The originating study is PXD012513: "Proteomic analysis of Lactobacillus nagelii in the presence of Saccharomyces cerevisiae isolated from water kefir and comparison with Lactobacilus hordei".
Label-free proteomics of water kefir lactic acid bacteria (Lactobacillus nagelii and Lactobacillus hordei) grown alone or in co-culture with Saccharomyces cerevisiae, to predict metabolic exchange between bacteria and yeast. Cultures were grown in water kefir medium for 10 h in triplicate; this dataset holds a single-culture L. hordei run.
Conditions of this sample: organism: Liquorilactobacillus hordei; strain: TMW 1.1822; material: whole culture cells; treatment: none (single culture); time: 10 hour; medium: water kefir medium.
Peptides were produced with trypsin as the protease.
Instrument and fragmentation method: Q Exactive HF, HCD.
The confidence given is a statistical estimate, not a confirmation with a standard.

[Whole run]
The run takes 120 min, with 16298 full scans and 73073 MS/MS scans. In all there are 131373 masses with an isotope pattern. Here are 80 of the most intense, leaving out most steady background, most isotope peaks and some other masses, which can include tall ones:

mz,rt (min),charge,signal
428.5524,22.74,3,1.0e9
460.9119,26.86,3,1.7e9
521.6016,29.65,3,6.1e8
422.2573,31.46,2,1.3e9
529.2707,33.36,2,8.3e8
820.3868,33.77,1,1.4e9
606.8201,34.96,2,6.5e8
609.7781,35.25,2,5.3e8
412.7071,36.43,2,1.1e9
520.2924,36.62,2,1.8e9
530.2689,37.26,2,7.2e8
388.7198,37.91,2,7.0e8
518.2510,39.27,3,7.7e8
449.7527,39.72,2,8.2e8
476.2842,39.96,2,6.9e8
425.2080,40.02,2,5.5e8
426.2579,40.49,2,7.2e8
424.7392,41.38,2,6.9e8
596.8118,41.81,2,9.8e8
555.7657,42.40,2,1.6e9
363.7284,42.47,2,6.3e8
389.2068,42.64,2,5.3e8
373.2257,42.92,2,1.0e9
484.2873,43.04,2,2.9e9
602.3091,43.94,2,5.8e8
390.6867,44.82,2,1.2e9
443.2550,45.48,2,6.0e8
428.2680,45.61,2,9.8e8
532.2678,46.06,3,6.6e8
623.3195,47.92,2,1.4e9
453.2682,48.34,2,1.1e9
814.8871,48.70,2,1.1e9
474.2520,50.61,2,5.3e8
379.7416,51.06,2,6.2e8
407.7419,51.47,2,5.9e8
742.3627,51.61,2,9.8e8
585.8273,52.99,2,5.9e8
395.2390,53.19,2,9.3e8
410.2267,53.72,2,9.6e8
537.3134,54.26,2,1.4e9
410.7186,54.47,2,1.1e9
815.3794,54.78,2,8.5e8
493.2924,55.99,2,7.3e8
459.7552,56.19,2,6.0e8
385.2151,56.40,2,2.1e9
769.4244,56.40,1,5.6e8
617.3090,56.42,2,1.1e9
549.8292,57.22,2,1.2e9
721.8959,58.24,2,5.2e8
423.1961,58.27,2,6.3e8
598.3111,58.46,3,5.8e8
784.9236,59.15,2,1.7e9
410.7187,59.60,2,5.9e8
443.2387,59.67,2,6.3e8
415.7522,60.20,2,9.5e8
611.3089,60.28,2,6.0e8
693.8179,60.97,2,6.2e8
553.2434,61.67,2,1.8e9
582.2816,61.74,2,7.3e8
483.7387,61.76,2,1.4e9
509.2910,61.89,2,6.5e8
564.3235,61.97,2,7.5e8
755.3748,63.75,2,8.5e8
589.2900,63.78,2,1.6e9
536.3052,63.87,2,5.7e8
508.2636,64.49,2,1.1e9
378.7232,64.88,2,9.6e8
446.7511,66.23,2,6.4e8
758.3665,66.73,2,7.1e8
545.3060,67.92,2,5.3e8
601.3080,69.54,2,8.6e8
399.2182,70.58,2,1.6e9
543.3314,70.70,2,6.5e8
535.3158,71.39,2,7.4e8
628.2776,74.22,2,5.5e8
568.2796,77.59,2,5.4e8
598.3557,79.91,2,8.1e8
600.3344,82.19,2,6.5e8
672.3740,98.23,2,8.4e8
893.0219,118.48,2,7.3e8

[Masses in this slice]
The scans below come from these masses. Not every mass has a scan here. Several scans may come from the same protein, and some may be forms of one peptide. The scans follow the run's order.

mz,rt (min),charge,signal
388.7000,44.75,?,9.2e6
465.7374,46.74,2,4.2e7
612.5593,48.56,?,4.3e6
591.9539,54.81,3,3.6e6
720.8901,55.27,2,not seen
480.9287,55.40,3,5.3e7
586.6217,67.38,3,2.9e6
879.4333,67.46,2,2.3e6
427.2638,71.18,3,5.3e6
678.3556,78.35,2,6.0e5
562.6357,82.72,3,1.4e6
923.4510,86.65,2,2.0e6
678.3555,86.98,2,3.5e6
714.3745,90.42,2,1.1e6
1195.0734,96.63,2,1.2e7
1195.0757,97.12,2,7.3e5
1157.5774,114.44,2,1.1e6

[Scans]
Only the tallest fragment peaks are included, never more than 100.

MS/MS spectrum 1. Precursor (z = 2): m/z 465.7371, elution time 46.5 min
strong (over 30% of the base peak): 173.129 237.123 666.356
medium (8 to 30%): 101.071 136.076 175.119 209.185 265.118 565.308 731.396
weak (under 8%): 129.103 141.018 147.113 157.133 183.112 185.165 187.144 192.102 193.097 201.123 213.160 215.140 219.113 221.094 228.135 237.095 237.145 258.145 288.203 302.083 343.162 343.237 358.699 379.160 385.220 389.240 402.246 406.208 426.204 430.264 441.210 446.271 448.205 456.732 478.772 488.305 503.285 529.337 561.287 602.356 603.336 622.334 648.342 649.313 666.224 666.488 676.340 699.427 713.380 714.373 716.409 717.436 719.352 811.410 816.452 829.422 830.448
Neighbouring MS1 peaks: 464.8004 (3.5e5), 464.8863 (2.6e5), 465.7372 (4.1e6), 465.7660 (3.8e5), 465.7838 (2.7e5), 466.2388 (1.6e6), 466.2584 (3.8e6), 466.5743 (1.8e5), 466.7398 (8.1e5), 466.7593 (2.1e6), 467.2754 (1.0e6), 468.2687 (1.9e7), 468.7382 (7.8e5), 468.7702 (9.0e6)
Peaks accounted for: 175.119 y1, 288.203 y2, 402.246 y3, 565.308 y4, 666.356 y5, 829.422 y6, 265.118 b2, 385.220 y3-17, 648.342 y5-18, 811.410 y6-18, 406.208 y6-18(2+), 237.123 a2, 456.732 precursor-18(2+), 228.135 internal NI, 379.160 internal TYN, 136.076 immonium Y
Match: TYTYNIR
Confidence in the match: secure, 99%

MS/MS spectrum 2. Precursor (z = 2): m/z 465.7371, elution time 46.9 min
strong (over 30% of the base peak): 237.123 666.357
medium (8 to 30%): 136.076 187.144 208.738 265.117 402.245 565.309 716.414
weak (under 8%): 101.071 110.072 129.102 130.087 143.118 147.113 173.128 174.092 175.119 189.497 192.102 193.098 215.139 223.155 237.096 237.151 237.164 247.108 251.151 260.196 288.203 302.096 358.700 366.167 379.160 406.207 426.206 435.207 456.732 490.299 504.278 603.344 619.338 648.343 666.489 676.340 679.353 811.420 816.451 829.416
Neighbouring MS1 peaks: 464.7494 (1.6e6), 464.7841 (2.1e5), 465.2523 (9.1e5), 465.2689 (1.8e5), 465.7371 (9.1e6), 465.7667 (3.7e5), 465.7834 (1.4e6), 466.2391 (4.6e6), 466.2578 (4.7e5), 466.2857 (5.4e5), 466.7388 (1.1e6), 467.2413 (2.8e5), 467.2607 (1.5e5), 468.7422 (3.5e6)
The same precursor as scan 1 and at about the same time. The peaks in common include that scan's b2, y1, y2, y3, y4, y5 and y6.
Peaks accounted for: 175.119 y1, 288.203 y2, 402.245 y3, 565.309 y4, 666.357 y5, 829.416 y6, 265.117 b2, 366.167 b3, 648.343 y5-18, 406.207 y6-18(2+), 247.108 b2-18, 237.123 a2, 456.732 precursor-18(2+), 379.160 internal TYN, 136.076 immonium Y
Match: TYTYNIR
Confidence in the match: secure, 99%

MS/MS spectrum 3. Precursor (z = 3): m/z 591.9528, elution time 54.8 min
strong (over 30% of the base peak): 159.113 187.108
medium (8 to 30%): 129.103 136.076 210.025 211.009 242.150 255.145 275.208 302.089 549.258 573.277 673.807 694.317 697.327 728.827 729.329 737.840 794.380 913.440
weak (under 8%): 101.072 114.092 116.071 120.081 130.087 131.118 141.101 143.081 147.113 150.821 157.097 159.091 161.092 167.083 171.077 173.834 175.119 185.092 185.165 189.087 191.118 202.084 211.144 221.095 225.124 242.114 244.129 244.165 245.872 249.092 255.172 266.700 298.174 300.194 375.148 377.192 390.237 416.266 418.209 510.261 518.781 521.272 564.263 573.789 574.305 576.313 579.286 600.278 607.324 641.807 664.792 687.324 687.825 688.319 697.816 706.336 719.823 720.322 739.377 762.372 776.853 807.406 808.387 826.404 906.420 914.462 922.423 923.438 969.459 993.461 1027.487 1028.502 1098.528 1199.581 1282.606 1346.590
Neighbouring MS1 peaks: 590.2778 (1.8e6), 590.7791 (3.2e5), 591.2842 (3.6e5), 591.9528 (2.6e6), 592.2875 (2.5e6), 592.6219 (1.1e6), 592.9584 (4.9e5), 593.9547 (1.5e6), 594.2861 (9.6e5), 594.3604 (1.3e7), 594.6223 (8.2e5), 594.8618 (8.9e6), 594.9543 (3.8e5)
Peaks accounted for: 147.113 y1, 275.208 y2, 390.237 y3, 576.313 y4, 739.377 y5, 826.404 y6, 913.440 y7, 1027.487 y8, 1098.528 y9, 1199.581 y10, 600.278 y10(2+), 1346.590 y11, 673.807 y11(2+), 737.840 y12(2+), 794.380 y13(2+), 187.108 b2, 300.194 b3, 129.103 y1-18, 130.087 y1-17, 808.387 y6-18, 1282.606 y11-64, 641.807 y11-64(2+), 664.792 y11-18(2+), 728.827 y12-18(2+), 729.329 y12-17(2+), 159.113 a2, 202.084 internal NS, 221.095 internal M[Oxidation]T-28, 242.150 internal IQ, 244.129 internal DK, 249.092 internal M[Oxidation]T, 101.072 immonium Q, 136.076 immonium Y, 159.091 immonium W
Match: SVIQM[Oxidation]TANSSYWDKK
Confidence in the match: secure, 99%

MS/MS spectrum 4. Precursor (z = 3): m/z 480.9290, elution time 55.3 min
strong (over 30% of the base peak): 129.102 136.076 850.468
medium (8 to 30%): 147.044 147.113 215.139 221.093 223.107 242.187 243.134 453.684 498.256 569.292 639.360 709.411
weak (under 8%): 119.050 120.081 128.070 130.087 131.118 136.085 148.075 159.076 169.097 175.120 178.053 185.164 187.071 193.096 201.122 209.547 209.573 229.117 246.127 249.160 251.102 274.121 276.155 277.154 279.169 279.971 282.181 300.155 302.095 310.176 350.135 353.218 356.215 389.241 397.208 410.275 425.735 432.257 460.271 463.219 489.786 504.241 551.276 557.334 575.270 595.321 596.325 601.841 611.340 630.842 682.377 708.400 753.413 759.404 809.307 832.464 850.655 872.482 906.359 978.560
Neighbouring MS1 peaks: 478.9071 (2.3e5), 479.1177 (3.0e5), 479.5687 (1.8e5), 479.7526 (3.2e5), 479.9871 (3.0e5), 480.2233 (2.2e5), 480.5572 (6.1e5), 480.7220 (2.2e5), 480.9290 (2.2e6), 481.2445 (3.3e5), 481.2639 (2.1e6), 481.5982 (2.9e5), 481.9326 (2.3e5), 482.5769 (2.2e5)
Peaks accounted for: 147.113 y1, 310.176 y2, 397.208 y3, 498.256 y4, 569.292 y5, 682.377 y6, 753.413 y7, 850.468 y8, 425.735 y8(2+), 978.560 y9, 489.786 y9(2+), 639.360 y12(2+), 221.093 b2, 350.135 b3, 463.219 b4, 759.404 b7, 872.482 b8, 129.102 y1-18, 130.087 y1-17, 551.276 y5-18, 601.841 y11-18(2+), 630.842 y12-17(2+), 193.096 a2, 159.076 internal GE-28, 169.097 internal PA, 187.071 internal GE, 215.139 internal EL-28, 223.107 internal SY-28, 242.187 internal LK, 243.134 internal EL, 251.102 internal SY, 282.181 internal PAL, 300.155 internal GEL, 353.218 internal PALA, 410.275 internal LKPA, 136.076 immonium Y
Match: YGELKPALATSYK
Confidence in the match: secure, 99%

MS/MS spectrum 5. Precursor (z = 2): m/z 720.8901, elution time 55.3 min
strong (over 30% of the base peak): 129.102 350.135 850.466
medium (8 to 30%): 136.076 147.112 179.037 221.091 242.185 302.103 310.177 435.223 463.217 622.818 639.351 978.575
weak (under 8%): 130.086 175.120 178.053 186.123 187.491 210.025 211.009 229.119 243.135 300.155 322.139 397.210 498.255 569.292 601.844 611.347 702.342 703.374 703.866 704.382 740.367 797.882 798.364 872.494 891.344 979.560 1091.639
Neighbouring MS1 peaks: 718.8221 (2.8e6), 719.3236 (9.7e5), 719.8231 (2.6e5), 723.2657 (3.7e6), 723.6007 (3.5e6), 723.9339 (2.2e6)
The same neutral mass as scan 4, at another charge and at about the same time. The peaks in common include that scan's y1, y2, y3, y4, y5, y8, y9 and y12(2+).
Peaks accounted for: 147.112 y1, 310.177 y2, 397.210 y3, 498.255 y4, 569.292 y5, 850.466 y8, 978.575 y9, 1091.639 y10, 639.351 y12(2+), 221.091 b2, 350.135 b3, 463.217 b4, 872.494 b8, 129.102 y1-18, 130.086 y1-17, 601.844 y11-18(2+), 322.139 a3, 435.223 a4, 242.185 internal LK, 243.135 internal EL, 300.155 internal GEL, 136.076 immonium Y
Match: YGELKPALATSYK
Confidence in the match: secure, 99%

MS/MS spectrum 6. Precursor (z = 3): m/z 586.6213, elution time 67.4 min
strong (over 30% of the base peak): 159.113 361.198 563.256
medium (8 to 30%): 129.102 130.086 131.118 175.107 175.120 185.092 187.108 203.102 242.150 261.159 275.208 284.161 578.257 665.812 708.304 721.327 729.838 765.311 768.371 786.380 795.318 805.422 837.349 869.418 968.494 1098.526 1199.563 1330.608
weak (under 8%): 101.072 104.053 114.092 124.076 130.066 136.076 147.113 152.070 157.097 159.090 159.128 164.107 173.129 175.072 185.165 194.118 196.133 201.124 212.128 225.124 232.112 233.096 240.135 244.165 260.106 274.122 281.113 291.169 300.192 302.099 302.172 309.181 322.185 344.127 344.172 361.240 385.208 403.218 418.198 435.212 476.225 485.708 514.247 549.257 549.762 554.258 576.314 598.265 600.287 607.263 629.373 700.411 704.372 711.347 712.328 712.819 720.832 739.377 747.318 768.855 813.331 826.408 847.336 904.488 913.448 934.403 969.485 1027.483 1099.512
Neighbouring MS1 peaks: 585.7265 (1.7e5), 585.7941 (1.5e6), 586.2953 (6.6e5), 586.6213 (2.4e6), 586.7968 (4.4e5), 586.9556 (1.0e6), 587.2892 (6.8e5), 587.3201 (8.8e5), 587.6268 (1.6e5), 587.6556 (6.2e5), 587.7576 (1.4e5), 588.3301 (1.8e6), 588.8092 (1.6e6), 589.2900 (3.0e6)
Compared with scan 3, this peptide measures about 15.99 Da lighter. Recurring here: that scan's y4, y5, y6, y7, y8, y9, y10 and y10(2+). Shifted by that mass, divided by the ion's charge: scan 3's y11 to 1330.608, y11(2+) to 665.812, y12(2+) to 729.838, y13(2+) to 786.380.
Peaks accounted for: 147.113 y1, 275.208 y2, 576.314 y4, 739.377 y5, 826.408 y6, 913.448 y7, 1027.483 y8, 514.247 y8(2+), 1098.526 y9, 549.762 y9(2+), 1199.563 y10, 600.287 y10(2+), 1330.608 y11, 665.812 y11(2+), 729.838 y12(2+), 786.380 y13(2+), 187.108 b2, 300.192 b3, 129.102 y1-18, 130.086 y1-17, 720.832 y12-18(2+), 721.327 y12-17(2+), 159.113 a2, 101.072 immonium Q, 104.053 immonium M, 136.076 immonium Y, 159.090 immonium W
Match: SVIQMTANSSYWDKK
Confidence in the match: secure, 99%

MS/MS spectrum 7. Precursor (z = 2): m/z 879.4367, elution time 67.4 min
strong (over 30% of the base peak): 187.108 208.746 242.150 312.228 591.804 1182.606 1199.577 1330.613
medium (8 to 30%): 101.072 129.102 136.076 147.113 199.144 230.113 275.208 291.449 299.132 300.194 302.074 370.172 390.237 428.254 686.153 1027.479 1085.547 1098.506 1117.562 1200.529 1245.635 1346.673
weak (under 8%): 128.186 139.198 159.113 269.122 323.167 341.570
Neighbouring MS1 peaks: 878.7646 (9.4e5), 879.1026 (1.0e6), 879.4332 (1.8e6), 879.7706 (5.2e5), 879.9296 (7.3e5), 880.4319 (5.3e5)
Same neutral mass as scan 6, at another charge and at about the same time. The peaks in common include that scan's b2, b3, y1, y2, y8, y9, y10 and y11.
Peaks accounted for: 147.113 y1, 275.208 y2, 390.237 y3, 1027.479 y8, 1098.506 y9, 1199.577 y10, 1330.613 y11, 187.108 b2, 300.194 b3, 428.254 b4, 129.102 y1-18, 159.113 a2, 101.072 immonium Q, 136.076 immonium Y
Match: SVIQMTANSSYWDKK
Confidence in the match: probable, 90%

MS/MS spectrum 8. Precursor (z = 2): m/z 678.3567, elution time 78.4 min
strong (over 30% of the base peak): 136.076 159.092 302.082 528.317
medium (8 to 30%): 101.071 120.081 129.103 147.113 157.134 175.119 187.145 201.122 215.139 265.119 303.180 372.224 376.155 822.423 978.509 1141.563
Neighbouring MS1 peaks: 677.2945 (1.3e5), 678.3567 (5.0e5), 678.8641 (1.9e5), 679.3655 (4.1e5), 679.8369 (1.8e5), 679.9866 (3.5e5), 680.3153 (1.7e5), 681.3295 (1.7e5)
Peaks accounted for: 147.113 y1, 528.317 y5, 822.423 y7, 978.509 y9, 1141.563 y10, 215.139 b2, 129.103 y1-18, 201.122 y2-17, 187.145 a2, 265.119 internal TY, 120.081 immonium F, 136.076 immonium Y
Match: LTYGVM[Oxidation]FPVNAK
Confidence in the match: probable, 90%

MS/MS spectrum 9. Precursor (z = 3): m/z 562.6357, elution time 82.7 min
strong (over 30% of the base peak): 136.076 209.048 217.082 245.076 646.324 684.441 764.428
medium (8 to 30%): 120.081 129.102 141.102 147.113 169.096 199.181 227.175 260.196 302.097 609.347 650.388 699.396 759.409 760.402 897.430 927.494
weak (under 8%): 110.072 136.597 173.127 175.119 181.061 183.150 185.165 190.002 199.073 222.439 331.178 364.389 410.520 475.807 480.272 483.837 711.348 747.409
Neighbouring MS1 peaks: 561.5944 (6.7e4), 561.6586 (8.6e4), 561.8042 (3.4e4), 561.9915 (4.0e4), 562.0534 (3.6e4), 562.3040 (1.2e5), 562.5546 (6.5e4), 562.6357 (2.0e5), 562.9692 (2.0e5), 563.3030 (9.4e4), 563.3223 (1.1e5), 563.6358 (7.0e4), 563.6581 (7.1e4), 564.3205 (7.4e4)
Peaks accounted for: 147.113 y1, 260.196 y2, 650.388 y6, 764.428 y7, 927.494 y8, 331.178 b3, 646.324 b6, 759.409 b7, 129.102 y1-18, 747.409 y7-17, 136.076 immonium Y
Match: MKADSILYNGGYILK
Confidence in the match: secure, 99%

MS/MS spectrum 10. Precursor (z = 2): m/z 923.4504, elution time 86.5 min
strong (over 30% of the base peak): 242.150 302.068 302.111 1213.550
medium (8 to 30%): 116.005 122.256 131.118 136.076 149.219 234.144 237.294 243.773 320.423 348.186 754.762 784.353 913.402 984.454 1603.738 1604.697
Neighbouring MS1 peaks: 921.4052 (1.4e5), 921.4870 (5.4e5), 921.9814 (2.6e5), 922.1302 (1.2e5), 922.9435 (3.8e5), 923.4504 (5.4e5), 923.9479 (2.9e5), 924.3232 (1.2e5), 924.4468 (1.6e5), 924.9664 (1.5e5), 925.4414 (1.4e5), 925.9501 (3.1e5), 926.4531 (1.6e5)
Peaks accounted for: 234.144 y2, 348.186 y3, 784.353 y6, 913.402 y7, 984.454 y8, 1213.550 y10, 1603.738 y13, 242.150 b2, 136.076 immonium Y
Match: LQYNLTQAESYWNSK isolated at M+1
Confidence in the match: secure, 99%

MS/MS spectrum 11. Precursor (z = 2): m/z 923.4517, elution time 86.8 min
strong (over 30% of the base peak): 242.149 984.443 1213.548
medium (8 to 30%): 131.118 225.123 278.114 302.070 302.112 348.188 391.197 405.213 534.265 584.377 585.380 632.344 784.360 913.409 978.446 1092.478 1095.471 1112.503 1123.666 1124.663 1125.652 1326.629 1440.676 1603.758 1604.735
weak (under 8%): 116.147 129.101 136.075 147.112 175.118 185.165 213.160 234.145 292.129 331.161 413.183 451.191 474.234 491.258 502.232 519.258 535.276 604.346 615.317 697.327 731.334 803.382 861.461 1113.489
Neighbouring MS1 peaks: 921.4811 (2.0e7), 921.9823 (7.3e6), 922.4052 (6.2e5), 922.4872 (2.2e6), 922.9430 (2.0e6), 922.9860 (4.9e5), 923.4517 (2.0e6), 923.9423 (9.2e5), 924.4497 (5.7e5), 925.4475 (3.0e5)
Peaks accounted for: 147.112 y1, 234.145 y2, 348.188 y3, 534.265 y4, 697.327 y5, 784.360 y6, 913.409 y7, 984.443 y8, 1112.503 y9, 1213.548 y10, 1326.629 y11, 1440.676 y12, 1603.758 y13, 242.149 b2, 405.213 b3, 519.258 b4, 632.344 b5, 861.461 b7, 129.101 y1-18, 331.161 y3-17, 1095.471 y9-17, 225.123 b2-17, 502.232 b4-17, 615.317 b5-17, 604.346 a5, 278.114 internal YN, 292.129 internal QY, 391.197 internal YNL, 136.075 immonium Y
Match: LQYNLTQAESYWNSK isolated at M+1
Confidence in the match: probable, 90%

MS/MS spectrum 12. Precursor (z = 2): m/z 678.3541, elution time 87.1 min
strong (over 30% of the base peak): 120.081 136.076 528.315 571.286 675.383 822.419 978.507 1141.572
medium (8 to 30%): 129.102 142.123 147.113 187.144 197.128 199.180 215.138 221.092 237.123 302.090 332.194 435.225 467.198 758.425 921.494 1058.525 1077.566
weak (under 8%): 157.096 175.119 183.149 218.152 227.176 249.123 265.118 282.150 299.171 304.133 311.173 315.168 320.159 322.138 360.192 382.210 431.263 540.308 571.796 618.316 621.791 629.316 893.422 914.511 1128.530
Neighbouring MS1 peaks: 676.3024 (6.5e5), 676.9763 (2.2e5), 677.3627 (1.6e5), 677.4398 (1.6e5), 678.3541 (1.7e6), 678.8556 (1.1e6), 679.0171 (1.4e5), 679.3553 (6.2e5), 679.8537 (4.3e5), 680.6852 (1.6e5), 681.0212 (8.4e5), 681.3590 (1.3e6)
The same precursor as scan 8, but 9 min later. The peaks in common include that scan's b2, y1, y5, y7, y9 and y10.
Peaks accounted for: 147.113 y1, 218.152 y2, 332.194 y3, 431.263 y4, 528.315 y5, 675.383 y6, 822.419 y7, 921.494 y8, 978.507 y9, 1141.572 y10, 571.286 y10(2+), 215.138 b2, 435.225 b4, 129.102 y1-18, 315.168 y3-17, 758.425 y7-64, 914.511 y9-64, 197.128 b2-18, 360.192 b3-18, 187.144 a2, 157.096 internal GV, 221.092 internal YG, 237.123 internal TY-28, 265.118 internal TY, 304.133 internal GVM[Oxidation], 311.173 internal PVN, 320.159 internal YGV, 322.138 internal TYG, 382.210 internal PVNA, 467.198 internal YGVM[Oxidation], 120.081 immonium F, 136.076 immonium Y
Match: LTYGVM[Oxidation]FPVNAK
Confidence in the match: secure, 99%

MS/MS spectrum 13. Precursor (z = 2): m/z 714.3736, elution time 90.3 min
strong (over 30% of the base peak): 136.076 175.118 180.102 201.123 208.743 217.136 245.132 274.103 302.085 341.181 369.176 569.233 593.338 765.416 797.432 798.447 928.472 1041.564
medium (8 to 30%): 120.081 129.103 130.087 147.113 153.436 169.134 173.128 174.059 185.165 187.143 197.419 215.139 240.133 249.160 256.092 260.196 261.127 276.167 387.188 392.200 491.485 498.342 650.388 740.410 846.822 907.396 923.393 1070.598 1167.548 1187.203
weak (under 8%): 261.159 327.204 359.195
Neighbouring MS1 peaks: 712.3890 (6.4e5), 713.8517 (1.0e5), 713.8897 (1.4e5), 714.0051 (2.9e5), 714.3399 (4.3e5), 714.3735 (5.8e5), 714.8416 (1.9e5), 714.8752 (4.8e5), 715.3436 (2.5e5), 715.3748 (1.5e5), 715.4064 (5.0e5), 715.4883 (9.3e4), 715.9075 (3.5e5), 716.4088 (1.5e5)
Relative to scan 9, this peptide measures about 258.15 Da lighter. Recurring here: that scan's y1, y2 and y6.
Peaks accounted for: 147.113 y1, 260.196 y2, 650.388 y6, 765.416 y7, 928.472 y8, 1041.564 y9, 274.103 b3, 387.188 b4, 129.103 y1-18, 130.087 y1-17, 256.092 b3-18, 369.176 b4-18, 359.195 a4, 136.076 immonium Y
Match: ADSILYN[Deamidated]GGYILK
Confidence in the match: secure, 99%

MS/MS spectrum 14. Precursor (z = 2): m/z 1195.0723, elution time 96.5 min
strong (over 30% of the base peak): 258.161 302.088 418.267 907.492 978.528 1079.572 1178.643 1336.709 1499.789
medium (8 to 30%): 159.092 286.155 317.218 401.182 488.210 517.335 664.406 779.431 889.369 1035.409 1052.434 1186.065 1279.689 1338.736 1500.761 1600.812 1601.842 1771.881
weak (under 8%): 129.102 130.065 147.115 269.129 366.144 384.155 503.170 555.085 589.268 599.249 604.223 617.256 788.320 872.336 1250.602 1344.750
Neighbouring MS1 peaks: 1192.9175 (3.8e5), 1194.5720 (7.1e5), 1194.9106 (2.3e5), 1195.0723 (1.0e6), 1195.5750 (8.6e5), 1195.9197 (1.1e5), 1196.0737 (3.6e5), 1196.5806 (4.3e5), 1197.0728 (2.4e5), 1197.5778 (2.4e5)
Peaks accounted for: 147.115 y1, 317.218 y3, 418.267 y4, 517.335 y5, 664.406 y6, 779.431 y7, 907.492 y8, 978.528 y9, 1079.572 y10, 1178.643 y11, 1279.689 y12, 1336.709 y13, 1600.812 y15, 1771.881 y17, 286.155 b2, 401.182 b3, 488.210 b4, 617.256 b5, 788.320 b7, 889.369 b8, 1052.434 b9, 129.102 y1-18, 599.249 b5-18, 872.336 b8-17, 1035.409 b9-17, 258.161 a2, 1186.065 precursor-17(2+), 159.092 immonium W
Match: WVDSEGNTYGTVTAQDFVTGLK isolated at M+1
Confidence in the match: secure, 99%

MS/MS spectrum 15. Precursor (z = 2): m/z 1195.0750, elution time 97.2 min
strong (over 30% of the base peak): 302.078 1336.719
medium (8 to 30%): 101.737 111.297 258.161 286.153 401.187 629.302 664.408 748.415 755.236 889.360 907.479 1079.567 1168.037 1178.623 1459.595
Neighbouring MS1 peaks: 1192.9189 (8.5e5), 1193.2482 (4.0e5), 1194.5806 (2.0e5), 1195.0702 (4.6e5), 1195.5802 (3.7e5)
Peaks accounted for: 664.408 y6, 907.479 y8, 1079.567 y10, 1178.623 y11, 1336.719 y13, 286.153 b2, 401.187 b3, 889.360 b8, 258.161 a2
Match: WVDSEGNTYGTVTAQDFVTGLK isolated at M+1
Confidence in the match: probable, 90%

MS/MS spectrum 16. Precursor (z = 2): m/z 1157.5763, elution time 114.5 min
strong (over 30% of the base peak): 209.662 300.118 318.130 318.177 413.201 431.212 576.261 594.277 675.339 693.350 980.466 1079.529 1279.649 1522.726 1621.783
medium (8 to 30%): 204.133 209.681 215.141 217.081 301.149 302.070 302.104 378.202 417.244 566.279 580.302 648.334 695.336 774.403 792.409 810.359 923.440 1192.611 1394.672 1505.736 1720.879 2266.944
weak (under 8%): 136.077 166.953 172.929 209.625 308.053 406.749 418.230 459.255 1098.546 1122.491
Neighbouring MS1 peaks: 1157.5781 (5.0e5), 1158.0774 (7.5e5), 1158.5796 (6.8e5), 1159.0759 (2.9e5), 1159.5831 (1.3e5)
Peaks accounted for: 204.133 y2, 318.177 y3, 417.244 y4, 580.302 y5, 695.336 y6, 810.359 y7, 923.440 y8, 980.466 y9, 1079.529 y10, 1192.611 y11, 1279.649 y12, 1394.672 y13, 1522.726 y14, 1621.783 y15, 1720.879 y16, 217.081 b2, 318.130 b3, 431.212 b4, 594.277 b5, 693.350 b6, 792.409 b7, 301.149 y3-17, 300.118 b3-18, 413.201 b4-18, 576.261 b5-18, 675.339 b6-18, 774.403 b7-18, 566.279 a5, 378.202 internal TLY, 136.077 immonium Y
Match: SETLYVVQDSIVGLDDYVNGK
Confidence in the match: secure, 99%

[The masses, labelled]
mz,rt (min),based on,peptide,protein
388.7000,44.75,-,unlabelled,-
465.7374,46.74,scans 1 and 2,TYTYNIR,Peptide-binding protein (A0A3S6QP48)
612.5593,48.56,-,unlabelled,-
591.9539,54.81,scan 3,SVIQM[Oxidation]TANSSYWDKK,Peptide-binding protein (A0A3S6QP48)
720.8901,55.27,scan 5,YGELKPALATSYK,Peptide-binding protein (A0A3S6QP48)
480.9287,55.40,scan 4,YGELKPALATSYK,Peptide-binding protein (A0A3S6QP48)
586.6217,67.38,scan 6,SVIQMTANSSYWDKK,Peptide-binding protein (A0A3S6QP48)
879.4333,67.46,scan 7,SVIQMTANSSYWDKK,Peptide-binding protein (A0A3S6QP48)
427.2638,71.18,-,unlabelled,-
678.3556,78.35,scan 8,LTYGVM[Oxidation]FPVNAK,Peptide-binding protein (A0A3S6QP48)
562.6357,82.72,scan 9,MKADSILYNGGYILK,Peptide-binding protein (A0A3S6QP48)
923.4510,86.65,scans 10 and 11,LQYNLTQAESYWNSK isolated at M+1,Peptide-binding protein (A0A3S6QP48)
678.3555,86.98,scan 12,LTYGVM[Oxidation]FPVNAK,Peptide-binding protein (A0A3S6QP48)
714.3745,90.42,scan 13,ADSILYN[Deamidated]GGYILK,Peptide-binding protein (A0A3S6QP48)
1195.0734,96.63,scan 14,WVDSEGNTYGTVTAQDFVTGLK isolated at M+1,Peptide-binding protein (A0A3S6QP48)
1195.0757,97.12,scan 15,WVDSEGNTYGTVTAQDFVTGLK isolated at M+1,Peptide-binding protein (A0A3S6QP48)
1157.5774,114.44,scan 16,SETLYVVQDSIVGLDDYVNGK,Peptide-binding protein (A0A3S6QP48)

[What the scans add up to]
- Scans 1, 2, 3, 4, 5, 6, 7, 8, 9, 10, 11, 12, 13, 14, 15 and 16: 9 peptides of Peptide-binding protein (BSQ49_05390, A0A3S6QP48, Liquorilactobacillus hordei). These scans cover residues 76-88, 95-101, 106-127, 134-154, 171-197, 209-223 and 229-243 of its 653 residues.